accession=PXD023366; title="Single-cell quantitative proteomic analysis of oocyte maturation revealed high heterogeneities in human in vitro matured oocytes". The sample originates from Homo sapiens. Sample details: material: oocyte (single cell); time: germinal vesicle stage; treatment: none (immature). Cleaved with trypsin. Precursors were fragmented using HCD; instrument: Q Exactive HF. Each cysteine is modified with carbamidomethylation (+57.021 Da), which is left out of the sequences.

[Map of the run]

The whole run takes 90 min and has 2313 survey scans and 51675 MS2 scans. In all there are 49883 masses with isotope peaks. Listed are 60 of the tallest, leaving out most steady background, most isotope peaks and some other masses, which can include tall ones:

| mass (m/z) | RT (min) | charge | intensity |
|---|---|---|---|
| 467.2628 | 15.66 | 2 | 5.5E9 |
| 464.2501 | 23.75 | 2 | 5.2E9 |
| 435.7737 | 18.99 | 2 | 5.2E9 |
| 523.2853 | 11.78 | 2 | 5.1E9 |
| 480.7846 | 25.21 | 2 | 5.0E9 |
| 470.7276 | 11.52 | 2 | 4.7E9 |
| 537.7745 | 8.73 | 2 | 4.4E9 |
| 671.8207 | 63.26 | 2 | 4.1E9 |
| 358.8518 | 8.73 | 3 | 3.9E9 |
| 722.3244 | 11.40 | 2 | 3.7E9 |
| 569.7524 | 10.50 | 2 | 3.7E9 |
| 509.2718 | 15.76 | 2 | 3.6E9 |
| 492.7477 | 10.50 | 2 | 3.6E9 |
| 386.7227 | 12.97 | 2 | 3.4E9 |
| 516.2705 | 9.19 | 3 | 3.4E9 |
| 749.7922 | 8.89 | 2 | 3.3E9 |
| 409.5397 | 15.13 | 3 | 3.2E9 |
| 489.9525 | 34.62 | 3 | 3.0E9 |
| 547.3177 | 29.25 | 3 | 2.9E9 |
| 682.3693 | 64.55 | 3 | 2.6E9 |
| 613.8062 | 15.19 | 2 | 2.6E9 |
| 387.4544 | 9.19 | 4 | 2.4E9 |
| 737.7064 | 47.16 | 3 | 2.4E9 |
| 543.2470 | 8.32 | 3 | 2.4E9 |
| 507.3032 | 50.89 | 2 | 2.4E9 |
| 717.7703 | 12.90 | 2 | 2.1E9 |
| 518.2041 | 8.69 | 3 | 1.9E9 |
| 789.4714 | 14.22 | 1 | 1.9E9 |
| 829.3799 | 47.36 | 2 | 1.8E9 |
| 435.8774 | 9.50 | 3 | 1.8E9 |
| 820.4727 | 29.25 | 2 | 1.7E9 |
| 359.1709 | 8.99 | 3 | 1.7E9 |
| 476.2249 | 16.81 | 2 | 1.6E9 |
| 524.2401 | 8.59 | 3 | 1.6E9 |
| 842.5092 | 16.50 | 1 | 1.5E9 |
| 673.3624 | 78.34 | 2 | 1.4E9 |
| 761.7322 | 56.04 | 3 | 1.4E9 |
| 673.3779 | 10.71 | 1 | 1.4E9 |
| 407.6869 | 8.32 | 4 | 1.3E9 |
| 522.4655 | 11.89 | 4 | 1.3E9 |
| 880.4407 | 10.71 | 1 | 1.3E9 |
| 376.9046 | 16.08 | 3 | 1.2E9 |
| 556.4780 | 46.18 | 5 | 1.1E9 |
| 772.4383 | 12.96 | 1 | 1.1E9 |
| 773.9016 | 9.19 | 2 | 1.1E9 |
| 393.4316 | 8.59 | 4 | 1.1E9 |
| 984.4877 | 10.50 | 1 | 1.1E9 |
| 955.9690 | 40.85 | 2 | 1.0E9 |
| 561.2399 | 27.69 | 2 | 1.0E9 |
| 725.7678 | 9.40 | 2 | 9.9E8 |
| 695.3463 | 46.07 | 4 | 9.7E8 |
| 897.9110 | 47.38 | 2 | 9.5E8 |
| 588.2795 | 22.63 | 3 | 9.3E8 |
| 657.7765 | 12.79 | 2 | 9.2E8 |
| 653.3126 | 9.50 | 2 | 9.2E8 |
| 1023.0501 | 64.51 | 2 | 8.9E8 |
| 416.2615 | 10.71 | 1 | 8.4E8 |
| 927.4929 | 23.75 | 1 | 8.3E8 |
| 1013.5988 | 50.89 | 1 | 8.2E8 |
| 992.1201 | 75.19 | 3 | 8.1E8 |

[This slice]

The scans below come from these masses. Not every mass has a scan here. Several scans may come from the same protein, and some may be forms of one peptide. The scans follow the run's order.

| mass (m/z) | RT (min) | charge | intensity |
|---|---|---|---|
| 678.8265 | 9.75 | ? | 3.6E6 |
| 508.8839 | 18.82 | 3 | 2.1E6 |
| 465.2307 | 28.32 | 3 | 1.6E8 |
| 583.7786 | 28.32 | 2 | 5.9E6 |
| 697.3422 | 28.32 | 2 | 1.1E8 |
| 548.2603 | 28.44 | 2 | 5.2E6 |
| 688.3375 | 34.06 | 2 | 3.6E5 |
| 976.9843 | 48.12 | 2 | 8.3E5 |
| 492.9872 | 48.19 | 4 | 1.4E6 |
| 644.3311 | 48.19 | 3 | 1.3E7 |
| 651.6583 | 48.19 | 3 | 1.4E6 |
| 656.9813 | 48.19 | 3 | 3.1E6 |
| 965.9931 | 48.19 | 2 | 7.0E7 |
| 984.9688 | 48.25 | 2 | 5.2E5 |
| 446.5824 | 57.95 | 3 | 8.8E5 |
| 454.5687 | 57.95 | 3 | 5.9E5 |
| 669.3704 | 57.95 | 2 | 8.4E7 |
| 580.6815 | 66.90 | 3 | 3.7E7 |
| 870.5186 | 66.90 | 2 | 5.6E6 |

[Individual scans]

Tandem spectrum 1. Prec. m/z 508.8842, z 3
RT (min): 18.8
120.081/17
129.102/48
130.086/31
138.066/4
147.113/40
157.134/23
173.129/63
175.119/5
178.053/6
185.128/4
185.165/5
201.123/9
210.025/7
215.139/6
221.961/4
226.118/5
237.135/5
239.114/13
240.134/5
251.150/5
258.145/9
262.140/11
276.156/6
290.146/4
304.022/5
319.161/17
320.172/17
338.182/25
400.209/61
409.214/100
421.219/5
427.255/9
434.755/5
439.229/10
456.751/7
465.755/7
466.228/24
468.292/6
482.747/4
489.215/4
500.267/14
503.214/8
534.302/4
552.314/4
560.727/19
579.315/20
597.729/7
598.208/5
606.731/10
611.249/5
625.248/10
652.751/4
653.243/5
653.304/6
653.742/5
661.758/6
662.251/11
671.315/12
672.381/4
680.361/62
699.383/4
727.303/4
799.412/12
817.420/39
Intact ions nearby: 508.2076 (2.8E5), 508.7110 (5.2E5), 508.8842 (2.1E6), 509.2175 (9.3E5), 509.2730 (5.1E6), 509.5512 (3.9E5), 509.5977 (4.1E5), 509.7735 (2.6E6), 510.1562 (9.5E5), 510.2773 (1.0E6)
Ion assignments:
mz,ion
147.113,y(1)
276.156,y(2)
606.731,y(10)^2
727.303,y(12)^2
185.128,b(2)
129.102,y(1)-H2O
130.086,y(1)-NH3
258.145,y(2)-H2O
597.729,y(10)-H2O^2
661.758,y(11)-H2O^2
662.251,y(11)-NH3^2
157.134,a(2)
Ranked matches:
#1 ALQPLEEGEDEEK, carrying a calcium ion in place of two protons (+37.947 Da) at an undetermined site	40%
#2 something unlisted	60%
From: Major vault protein (MVP, Q14764), if the peptide is right

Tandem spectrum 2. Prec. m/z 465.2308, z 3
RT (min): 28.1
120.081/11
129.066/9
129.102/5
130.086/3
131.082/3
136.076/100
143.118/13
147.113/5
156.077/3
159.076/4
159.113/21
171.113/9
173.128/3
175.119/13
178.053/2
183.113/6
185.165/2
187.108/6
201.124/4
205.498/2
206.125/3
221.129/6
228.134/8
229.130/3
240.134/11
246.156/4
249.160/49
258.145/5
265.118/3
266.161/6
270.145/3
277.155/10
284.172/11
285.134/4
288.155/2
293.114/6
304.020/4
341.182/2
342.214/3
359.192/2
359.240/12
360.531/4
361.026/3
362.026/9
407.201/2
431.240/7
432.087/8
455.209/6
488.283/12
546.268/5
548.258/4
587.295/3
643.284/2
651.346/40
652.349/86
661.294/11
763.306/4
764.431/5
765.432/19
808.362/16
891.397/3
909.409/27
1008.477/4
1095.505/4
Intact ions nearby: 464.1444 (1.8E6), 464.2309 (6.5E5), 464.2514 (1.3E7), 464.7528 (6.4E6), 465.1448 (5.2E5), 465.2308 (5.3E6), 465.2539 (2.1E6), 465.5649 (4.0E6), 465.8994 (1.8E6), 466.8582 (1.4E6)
Ion assignments:
mz,ion
147.113,y(1)
284.172,y(2)
431.240,y(3)
546.268,y(4)
661.294,y(5)
808.362,y(6)
909.409,y(7)
455.209,y(7)^2
1008.477,y(8)
1095.505,y(9)
548.258,y(9)^2
129.066,b(2)
228.134,b(3)
129.102,y(1)-H2O
130.086,y(1)-NH3
266.161,y(2)-H2O
643.284,y(5)-H2O
891.397,y(7)-H2O
240.134,internal-VAS-H2O
258.145,internal-VAS
270.145,internal-SVT-H2O
288.155,internal-SVT
359.192,internal-ASVT
120.081,F immonium
Ranked matches:
#1 GAVASVTFDDFHK	99%
From: Major vault protein (MVP, Q14764)

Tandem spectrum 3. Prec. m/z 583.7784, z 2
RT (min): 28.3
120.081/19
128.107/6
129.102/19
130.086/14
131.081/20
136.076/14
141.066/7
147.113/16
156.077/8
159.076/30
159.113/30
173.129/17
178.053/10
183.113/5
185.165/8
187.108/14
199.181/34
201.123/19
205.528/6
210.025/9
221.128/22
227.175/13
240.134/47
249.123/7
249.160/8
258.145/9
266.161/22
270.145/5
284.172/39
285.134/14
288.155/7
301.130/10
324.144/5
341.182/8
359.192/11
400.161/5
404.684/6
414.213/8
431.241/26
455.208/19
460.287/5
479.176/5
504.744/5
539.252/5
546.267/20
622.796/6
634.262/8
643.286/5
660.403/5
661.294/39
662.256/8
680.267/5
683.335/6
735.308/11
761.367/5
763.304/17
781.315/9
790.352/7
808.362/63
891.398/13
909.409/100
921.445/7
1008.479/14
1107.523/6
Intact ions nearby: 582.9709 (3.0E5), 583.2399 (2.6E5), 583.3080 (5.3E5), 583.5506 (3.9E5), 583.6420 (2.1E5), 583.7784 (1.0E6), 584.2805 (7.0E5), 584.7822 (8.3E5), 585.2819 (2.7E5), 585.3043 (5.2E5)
Relative to scan 2, this peptide measures about 227.13 Da lighter. The two peak together, so the shorter may have broken off the longer in the ion source. Recurring here: that scan's y(2), y(3), y(4), y(5), y(6), y(7), y(7)^2 and y(8).
Ion assignments:
mz,ion
147.113,y(1)
284.172,y(2)
431.241,y(3)
546.267,y(4)
661.294,y(5)
808.362,y(6)
404.684,y(6)^2
909.409,y(7)
455.208,y(7)^2
1008.479,y(8)
504.744,y(8)^2
159.076,b(2)
258.145,b(3)
359.192,b(4)
129.102,y(1)-H2O
130.086,y(1)-NH3
266.161,y(2)-H2O
414.213,y(3)-NH3
643.286,y(5)-H2O
790.352,y(6)-H2O
891.398,y(7)-H2O
539.252,y(9)-H2O^2
141.066,b(2)-H2O
240.134,b(3)-H2O
341.182,b(4)-H2O
131.081,a(2)
159.113,internal-SV-CO
173.129,internal-VT-CO
183.113,internal-VT-H2O
187.108,internal-SV
201.123,internal-VT
221.128,internal-TF-CO
249.123,internal-TF
270.145,internal-SVT-H2O
285.134,internal-FH
288.155,internal-SVT
400.161,internal-DFH
479.176,internal-TFDD
120.081,F immonium
Ranked matches:
#1 ASVTFDDFHK	99%
From: Major vault protein (MVP, Q14764)

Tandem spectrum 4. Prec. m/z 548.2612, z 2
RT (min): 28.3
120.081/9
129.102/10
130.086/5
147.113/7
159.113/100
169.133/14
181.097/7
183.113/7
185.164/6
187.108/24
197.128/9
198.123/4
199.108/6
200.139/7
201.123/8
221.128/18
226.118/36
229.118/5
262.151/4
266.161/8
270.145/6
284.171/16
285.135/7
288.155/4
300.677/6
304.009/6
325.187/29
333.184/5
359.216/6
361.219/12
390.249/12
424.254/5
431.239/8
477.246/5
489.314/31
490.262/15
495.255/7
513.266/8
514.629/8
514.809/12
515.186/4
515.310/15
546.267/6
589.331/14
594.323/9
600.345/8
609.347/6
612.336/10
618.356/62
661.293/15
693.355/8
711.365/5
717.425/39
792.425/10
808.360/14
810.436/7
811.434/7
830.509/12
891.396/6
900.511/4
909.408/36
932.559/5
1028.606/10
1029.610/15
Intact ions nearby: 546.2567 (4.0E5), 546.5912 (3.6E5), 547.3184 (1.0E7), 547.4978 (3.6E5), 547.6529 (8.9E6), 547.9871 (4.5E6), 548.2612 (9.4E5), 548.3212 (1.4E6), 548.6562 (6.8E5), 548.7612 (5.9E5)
Relative to scan 3, this peptide measures about 71.03 Da lighter. Shared peaks include scan 3's y(1), y(2), y(3), y(4), y(5), y(6) and y(7). Moved by the same mass: that scan's b(3) to 187.108 (b(2) here), b(4) to 288.155 (b(3) here).
Ion assignments:
mz,ion
147.113,y(1)
284.171,y(2)
431.239,y(3)
546.267,y(4)
661.293,y(5)
808.360,y(6)
909.408,y(7)
187.108,b(2)
288.155,b(3)
129.102,y(1)-H2O
130.086,y(1)-NH3
266.161,y(2)-H2O
891.396,y(7)-H2O
270.145,b(3)-H2O
159.113,a(2)
515.186,internal-DDFH
120.081,F immonium
Ranked matches:
#1 SVTFDDFHK	99%
From: Major vault protein (MVP, Q14764)

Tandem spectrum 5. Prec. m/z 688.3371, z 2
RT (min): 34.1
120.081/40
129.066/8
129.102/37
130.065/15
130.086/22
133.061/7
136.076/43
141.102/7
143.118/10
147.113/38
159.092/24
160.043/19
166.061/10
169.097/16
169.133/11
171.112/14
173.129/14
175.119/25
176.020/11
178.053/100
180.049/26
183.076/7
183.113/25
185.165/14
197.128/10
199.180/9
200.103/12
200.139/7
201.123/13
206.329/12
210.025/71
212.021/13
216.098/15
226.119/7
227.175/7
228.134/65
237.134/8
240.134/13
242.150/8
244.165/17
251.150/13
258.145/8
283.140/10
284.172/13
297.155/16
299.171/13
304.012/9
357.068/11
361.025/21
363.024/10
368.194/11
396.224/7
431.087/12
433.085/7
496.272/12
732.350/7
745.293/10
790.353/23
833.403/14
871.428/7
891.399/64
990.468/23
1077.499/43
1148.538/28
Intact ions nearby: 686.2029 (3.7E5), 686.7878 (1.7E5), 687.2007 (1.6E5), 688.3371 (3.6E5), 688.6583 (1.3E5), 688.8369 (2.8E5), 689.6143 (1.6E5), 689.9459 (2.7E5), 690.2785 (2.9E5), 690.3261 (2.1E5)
Ion assignments:
mz,ion
147.113,y(1)
284.172,y(2)
790.353,y(6)
891.399,y(7)
990.468,y(8)
1077.499,y(9)
1148.538,y(10)
129.066,b(2)
228.134,b(3)
299.171,b(4)
129.102,y(1)-H2O
130.086,y(1)-NH3
368.194,b(5)-H2O
200.139,a(3)
240.134,internal-VAS-H2O
242.150,internal-AVA
258.145,internal-VAS
120.081,F immonium
Ranked matches:
#1 GAVASVTFD(-18.01)DFHK	45%
#2 GAVASVTFDD(-18.01)FHK	45%
#3 something unlisted	10%
The peaks do not settle the modification site.
From: Major vault protein (MVP, Q14764)

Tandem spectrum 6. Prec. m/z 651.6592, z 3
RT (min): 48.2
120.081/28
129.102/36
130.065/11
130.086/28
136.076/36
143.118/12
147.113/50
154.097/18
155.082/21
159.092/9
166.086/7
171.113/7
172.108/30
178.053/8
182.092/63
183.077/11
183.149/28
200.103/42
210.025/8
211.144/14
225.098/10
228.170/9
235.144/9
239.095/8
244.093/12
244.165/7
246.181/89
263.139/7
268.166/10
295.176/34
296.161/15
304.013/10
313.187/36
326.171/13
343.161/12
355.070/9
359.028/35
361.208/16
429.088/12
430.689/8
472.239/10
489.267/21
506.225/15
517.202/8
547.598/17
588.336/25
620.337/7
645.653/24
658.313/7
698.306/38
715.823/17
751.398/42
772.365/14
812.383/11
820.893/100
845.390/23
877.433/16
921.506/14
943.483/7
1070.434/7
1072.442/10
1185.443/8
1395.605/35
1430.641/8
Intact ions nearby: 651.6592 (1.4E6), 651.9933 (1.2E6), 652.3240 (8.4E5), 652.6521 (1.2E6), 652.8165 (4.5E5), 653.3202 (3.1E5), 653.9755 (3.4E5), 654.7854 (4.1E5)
Ion assignments:
mz,ion
147.113,y(1)
246.181,y(2)
361.208,y(3)
489.267,y(4)
588.336,y(5)
751.398,y(6)
921.506,y(8)
658.313,y(11)^2
1430.641,y(12)
715.823,y(12)^2
772.365,y(13)^2
820.893,y(14)^2
547.598,y(14)^3
877.433,y(15)^2
200.103,b(2)
313.187,b(3)
129.102,y(1)-H2O
130.086,y(1)-NH3
228.170,y(2)-H2O
472.239,y(4)-NH3
812.383,y(14)-NH3^2
182.092,b(2)-H2O
183.077,b(2)-NH3
295.176,b(3)-H2O
296.161,b(3)-NH3
620.337,b(6)-H2O
172.108,a(2)
645.653,precursor-H2O^3
143.118,internal-GI-CO
171.113,internal-GI
183.149,internal-IP-CO
211.144,internal-IP
235.144,internal-YV-CO
244.093,internal-EN
263.139,internal-YV
326.171,internal-PLD
343.161,internal-VQD
506.225,internal-YVQD
136.076,Y immonium
Ranked matches:
#1 QAIPLDENEGIYVQDVK and a sodium ion in place of a proton (+21.982 Da), position not fixed by the fragments	90%
From: Major vault protein (MVP, Q14764)

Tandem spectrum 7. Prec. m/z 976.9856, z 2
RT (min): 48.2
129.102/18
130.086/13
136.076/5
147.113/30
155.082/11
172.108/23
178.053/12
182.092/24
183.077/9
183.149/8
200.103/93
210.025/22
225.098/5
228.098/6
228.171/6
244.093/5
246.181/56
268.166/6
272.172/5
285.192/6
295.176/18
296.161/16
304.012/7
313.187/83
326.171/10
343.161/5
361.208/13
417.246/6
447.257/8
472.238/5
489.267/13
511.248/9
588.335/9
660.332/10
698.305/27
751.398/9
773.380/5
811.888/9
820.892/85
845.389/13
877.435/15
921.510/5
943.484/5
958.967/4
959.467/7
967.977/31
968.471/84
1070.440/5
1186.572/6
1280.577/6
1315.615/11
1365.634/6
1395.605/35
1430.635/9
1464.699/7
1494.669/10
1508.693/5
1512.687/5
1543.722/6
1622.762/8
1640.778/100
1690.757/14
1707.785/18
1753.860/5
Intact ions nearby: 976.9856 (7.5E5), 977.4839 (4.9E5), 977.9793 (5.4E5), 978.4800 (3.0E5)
The same neutral mass as scan 6, at another charge and at about the same time. A modification may sit on another residue here, which would move the fragments between the two sites. Shared peaks include that scan's y(3), y(4), y(5), y(6), y(8), y(12), y(14)^2 and y(15)^2.
Ion assignments:
mz,ion
147.113,y(1)
246.181,y(2)
361.208,y(3)
489.267,y(4)
588.335,y(5)
751.398,y(6)
921.510,y(8)
1430.635,y(12)
1543.722,y(13)
1640.778,y(14)
820.892,y(14)^2
1753.860,y(15)
877.435,y(15)^2
200.103,b(2)
313.187,b(3)
660.332,b(6)
1365.634,b(12)
1464.699,b(13)
1707.785,b(15)
129.102,y(1)-H2O
130.086,y(1)-NH3
228.171,y(2)-H2O
472.238,y(4)-NH3
1622.762,y(14)-H2O
811.888,y(14)-H2O^2
182.092,b(2)-H2O
183.077,b(2)-NH3
295.176,b(3)-H2O
296.161,b(3)-NH3
1690.757,b(15)-NH3
172.108,a(2)
285.192,a(3)
967.977,precursor-H2O^2
968.471,precursor-NH3^2
244.093,internal-EN
343.161,internal-VQD
136.076,Y immonium
Ranked matches:
#1 QAIPLDENEGIYVQDVK + a sodium ion in place of a proton (+21.982 Da) (site open)	90%
From: Major vault protein (MVP, Q14764)

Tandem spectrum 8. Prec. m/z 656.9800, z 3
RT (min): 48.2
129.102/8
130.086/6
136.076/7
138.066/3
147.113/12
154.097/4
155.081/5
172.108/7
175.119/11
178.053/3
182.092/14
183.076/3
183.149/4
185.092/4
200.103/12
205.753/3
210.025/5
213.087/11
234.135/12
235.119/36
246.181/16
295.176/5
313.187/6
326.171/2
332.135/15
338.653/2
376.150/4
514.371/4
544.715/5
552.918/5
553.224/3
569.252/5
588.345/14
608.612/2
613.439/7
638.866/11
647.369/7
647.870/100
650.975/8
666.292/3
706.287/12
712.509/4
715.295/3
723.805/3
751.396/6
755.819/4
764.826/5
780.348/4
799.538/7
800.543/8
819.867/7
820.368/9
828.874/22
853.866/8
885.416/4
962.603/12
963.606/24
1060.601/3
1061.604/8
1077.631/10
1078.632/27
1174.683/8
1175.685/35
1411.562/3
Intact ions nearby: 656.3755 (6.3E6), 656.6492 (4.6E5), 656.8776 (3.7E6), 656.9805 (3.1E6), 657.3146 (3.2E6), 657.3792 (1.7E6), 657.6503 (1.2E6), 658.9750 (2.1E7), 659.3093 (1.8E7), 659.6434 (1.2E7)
Compared with scan 7, the neutral mass is about 15.96 Da heavier. The peaks in common include that scan's b(2), b(3), y(1), y(2) and y(6). Shifted by that mass, divided by the ion's charge: that scan's y(14)^2 to 828.874, y(15)^2 to 885.416.
Ion assignments:
mz,ion
147.113,y(1)
246.181,y(2)
751.396,y(6)
723.805,y(12)^2
780.348,y(13)^2
828.874,y(14)^2
552.918,y(14)^3
885.416,y(15)^2
200.103,b(2)
313.187,b(3)
129.102,y(1)-H2O
130.086,y(1)-NH3
715.295,y(12)-NH3^2
819.867,y(14)-H2O^2
820.368,y(14)-NH3^2
182.092,b(2)-H2O
183.076,b(2)-NH3
295.176,b(3)-H2O
172.108,a(2)
650.975,precursor-H2O^3
136.076,Y immonium
Ranked matches:
#1 QAIPLDENEGIYVQDVK, carrying a calcium ion in place of two protons (+37.947 Da) at an undetermined site	90%
From: Major vault protein (MVP, Q14764)

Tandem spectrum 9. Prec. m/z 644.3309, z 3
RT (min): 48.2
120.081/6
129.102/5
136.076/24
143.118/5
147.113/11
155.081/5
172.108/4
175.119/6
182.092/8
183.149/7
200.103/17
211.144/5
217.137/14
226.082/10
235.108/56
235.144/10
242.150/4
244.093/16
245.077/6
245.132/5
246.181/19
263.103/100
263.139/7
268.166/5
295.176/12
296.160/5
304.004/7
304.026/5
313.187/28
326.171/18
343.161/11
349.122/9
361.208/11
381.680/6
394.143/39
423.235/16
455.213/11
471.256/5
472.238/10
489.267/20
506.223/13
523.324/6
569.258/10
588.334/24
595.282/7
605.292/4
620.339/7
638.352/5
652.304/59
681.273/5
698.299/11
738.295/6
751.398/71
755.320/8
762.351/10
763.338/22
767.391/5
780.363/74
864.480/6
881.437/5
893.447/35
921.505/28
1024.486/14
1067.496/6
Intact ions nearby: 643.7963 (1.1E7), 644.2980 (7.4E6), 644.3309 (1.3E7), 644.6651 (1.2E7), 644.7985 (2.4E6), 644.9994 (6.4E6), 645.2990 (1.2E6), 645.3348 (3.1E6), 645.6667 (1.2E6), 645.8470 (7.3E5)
Compared with scan 6, this peptide measures about 21.98 Da lighter. Recurring here: scan 6's b(3), y(1), y(2), y(3), y(4), y(5), y(6) and y(8).
Ion assignments:
mz,ion
147.113,y(1)
246.181,y(2)
361.208,y(3)
489.267,y(4)
588.334,y(5)
751.398,y(6)
864.480,y(7)
921.505,y(8)
200.103,b(2)
313.187,b(3)
523.324,b(5)
638.352,b(6)
767.391,b(7)
881.437,b(8)
1067.496,b(10)
129.102,y(1)-H2O
471.256,y(4)-H2O
472.238,y(4)-NH3
893.447,y(16)-NH3^2
182.092,b(2)-H2O
295.176,b(3)-H2O
296.160,b(3)-NH3
620.339,b(6)-H2O
172.108,a(2)
326.171,internal-PLD
343.161,internal-VQD
455.213,internal-PLDE
506.223,internal-YVQD
569.258,internal-PLDEN
698.299,internal-PLDENE
136.076,Y immonium
Ranked matches:
#1 QAIPLDENEGIYVQDVK	99%
From: Major vault protein (MVP, Q14764)
Looks chimeric with: DFMIQGGDFTR (2+), giving y(1) 175.119, b(2) 263.103, b(3) 394.143, y(3) 423.235, y(5) 595.282, y(6) 652.304, y(7) 780.363, y(9) 1024.486

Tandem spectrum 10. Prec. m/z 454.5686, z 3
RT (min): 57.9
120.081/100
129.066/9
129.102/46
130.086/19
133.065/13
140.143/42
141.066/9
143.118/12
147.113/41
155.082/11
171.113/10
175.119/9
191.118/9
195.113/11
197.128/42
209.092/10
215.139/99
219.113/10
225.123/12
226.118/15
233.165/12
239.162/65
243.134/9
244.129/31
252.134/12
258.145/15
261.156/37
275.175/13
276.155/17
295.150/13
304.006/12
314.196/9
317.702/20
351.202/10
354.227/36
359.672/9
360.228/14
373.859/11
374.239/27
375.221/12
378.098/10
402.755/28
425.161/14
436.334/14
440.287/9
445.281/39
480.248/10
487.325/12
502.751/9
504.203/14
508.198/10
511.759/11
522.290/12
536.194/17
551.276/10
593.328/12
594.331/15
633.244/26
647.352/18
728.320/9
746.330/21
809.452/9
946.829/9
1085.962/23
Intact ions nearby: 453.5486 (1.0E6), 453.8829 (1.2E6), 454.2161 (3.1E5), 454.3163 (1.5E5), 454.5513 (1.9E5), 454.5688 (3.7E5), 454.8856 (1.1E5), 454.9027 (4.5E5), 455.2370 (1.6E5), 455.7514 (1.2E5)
Ion assignments:
mz,ion
147.113,y(1)
261.156,y(2)
374.239,y(3)
487.325,y(4)
511.759,y(9)^2
373.859,y(10)^3
243.134,b(2)
593.328,b(6)
746.330,b(7)
129.102,y(1)-H2O
130.086,y(1)-NH3
244.129,y(2)-NH3
502.751,y(9)-H2O^2
551.276,y(10)-H2O^2
225.123,b(2)-H2O
728.320,b(7)-H2O
215.139,a(2)
252.134,internal-PPG
351.202,internal-PPGV
504.203,internal-PPGVE(+23.96)
536.194,internal-PGVE(+23.96)E
633.244,internal-PPGVE(+23.96)E
Ranked matches:
#1 ELPPGVEELLNK and an aluminium ion in place of three protons (+23.958 Da), position not fixed by the fragments	90%
From: Major vault protein (MVP, Q14764)

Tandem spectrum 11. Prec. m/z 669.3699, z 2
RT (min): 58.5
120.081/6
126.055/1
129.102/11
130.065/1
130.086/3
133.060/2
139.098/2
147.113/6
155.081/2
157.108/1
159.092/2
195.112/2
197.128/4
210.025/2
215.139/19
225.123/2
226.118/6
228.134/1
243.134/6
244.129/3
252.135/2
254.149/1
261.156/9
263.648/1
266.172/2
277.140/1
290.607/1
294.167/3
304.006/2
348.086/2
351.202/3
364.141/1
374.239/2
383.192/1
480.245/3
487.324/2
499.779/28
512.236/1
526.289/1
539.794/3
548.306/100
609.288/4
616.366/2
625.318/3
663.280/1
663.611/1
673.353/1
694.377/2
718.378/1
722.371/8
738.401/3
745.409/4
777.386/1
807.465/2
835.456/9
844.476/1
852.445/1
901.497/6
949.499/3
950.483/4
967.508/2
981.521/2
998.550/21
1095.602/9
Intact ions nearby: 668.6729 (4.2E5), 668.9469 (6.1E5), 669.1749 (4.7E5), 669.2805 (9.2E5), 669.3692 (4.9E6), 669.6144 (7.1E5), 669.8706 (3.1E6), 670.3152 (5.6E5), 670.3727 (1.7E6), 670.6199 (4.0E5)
Against scan 10, the neutral mass is about 23.96 Da lighter. Shared peaks include scan 10's b(2), y(1), y(2), y(3) and y(4). Moved by the same mass, divided by the ion's charge: scan 10's b(7) to 722.371, y(9)^2 to 499.779.
Ion assignments:
mz,ion
147.113,y(1)
261.156,y(2)
374.239,y(3)
487.324,y(4)
616.366,y(5)
745.409,y(6)
844.476,y(7)
901.497,y(8)
998.550,y(9)
499.779,y(9)^2
1095.602,y(10)
548.306,y(10)^2
243.134,b(2)
722.371,b(7)
129.102,y(1)-H2O
130.086,y(1)-NH3
244.129,y(2)-NH3
981.521,y(9)-NH3
539.794,y(10)-NH3^2
225.123,b(2)-H2O
215.139,a(2)
694.377,a(7)
155.081,internal-PG
195.112,internal-PP
228.134,internal-LN
252.135,internal-PPG
254.149,internal-PGV
351.202,internal-PPGV
383.192,internal-PGVE
480.245,internal-PPGVE
512.236,internal-PGVEE
609.288,internal-PPGVEE
625.318,internal-PGVEEL
Ranked matches:
#1 ELPPGVEELLNK	99%
From: Major vault protein (MVP, Q14764)

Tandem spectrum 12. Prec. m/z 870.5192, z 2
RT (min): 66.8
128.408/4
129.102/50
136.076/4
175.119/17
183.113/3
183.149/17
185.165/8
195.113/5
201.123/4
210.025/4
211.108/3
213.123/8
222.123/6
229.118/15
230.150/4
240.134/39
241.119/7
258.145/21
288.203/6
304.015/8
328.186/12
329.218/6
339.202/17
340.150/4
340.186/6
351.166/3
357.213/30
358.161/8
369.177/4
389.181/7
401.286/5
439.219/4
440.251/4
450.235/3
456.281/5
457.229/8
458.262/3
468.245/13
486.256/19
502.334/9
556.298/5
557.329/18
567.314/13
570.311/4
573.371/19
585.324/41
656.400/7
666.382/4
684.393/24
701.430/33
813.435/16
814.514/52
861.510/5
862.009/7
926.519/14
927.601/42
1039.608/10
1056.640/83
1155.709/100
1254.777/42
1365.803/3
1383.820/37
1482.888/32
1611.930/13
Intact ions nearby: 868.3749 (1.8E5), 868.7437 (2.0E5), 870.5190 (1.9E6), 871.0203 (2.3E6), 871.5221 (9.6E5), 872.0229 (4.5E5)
Ion assignments:
mz,ion
175.119,y(1)
288.203,y(2)
401.286,y(3)
502.334,y(4)
573.371,y(5)
701.430,y(6)
814.514,y(7)
927.601,y(8)
1056.640,y(9)
1155.709,y(10)
1254.777,y(11)
1383.820,y(12)
1482.888,y(13)
1611.930,y(14)
258.145,b(2)
357.213,b(3)
486.256,b(4)
585.324,b(5)
684.393,b(6)
813.435,b(7)
926.519,b(8)
1039.608,b(9)
1365.803,y(12)-H2O
240.134,b(2)-H2O
241.119,b(2)-NH3
339.202,b(3)-H2O
340.186,b(3)-NH3
468.245,b(4)-H2O
567.314,b(5)-H2O
666.382,b(6)-H2O
230.150,a(2)
329.218,a(3)
458.262,a(4)
557.329,a(5)
656.400,a(6)
861.510,precursor-H2O^2
862.009,precursor-NH3^2
201.123,internal-EV-CO
211.108,internal-EV-H2O
229.118,internal-EV
328.186,internal-VEV
340.150,internal-EVE-H2O
358.161,internal-EVE
457.229,internal-EVEV
Ranked matches:
#1 KEVEVVEIIQATIIR	99%
From: Major vault protein (MVP, Q14764)

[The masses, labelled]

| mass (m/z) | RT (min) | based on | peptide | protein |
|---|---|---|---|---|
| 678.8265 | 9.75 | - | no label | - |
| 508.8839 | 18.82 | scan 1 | ALQPLEEGEDEEK + a calcium ion in place of two protons (+37.947 Da) (site open) (only a guess) | MVP, if the peptide is right |
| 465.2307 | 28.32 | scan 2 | GAVASVTFDDFHK | MVP |
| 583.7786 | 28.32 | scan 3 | ASVTFDDFHK | MVP |
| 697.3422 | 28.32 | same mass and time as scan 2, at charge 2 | GAVASVTFDDFHK | MVP |
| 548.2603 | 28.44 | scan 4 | SVTFDDFHK | MVP |
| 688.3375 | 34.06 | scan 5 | GAVASVTFD(-18.01)DFHK (site uncertain) | MVP |
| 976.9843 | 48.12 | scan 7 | QAIPLDENEGIYVQDVK with a sodium ion in place of a proton (+21.982 Da) (unlocalised) | MVP |
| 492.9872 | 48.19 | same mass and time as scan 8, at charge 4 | QAIPLDENEGIYVQDVK with a calcium ion in place of two protons (+37.947 Da); the site is not settled | MVP |
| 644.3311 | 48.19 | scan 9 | QAIPLDENEGIYVQDVK | MVP |
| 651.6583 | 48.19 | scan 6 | QAIPLDENEGIYVQDVK plus a sodium ion in place of a proton (+21.982 Da), site not determined | MVP |
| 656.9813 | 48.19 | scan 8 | QAIPLDENEGIYVQDVK with a calcium ion in place of two protons (+37.947 Da) (unlocalised) | MVP |
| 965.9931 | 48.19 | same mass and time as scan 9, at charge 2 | QAIPLDENEGIYVQDVK | MVP |
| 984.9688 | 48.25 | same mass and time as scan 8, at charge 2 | QAIPLDENEGIYVQDVK, carrying a calcium ion in place of two protons (+37.947 Da) at an undetermined site | MVP |
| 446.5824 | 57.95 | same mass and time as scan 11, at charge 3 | ELPPGVEELLNK | MVP |
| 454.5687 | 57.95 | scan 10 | ELPPGVEELLNK, carrying an aluminium ion in place of three protons (+23.958 Da) at an undetermined site | MVP |
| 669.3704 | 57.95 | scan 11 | ELPPGVEELLNK | MVP |
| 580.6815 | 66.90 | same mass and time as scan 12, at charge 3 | KEVEVVEIIQATIIR | MVP |
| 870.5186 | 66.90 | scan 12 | KEVEVVEIIQATIIR | MVP |

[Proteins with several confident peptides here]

- Scans 2, 3, 4, 5, 6, 7, 8, 9, 10, 11 and 12: 6 peptides of Major vault protein (MVP, Q14764). These scans cover residues 155-169, 378-394, 418-429 and 581-593 of its 893 residues. Scan 1 may belong here too.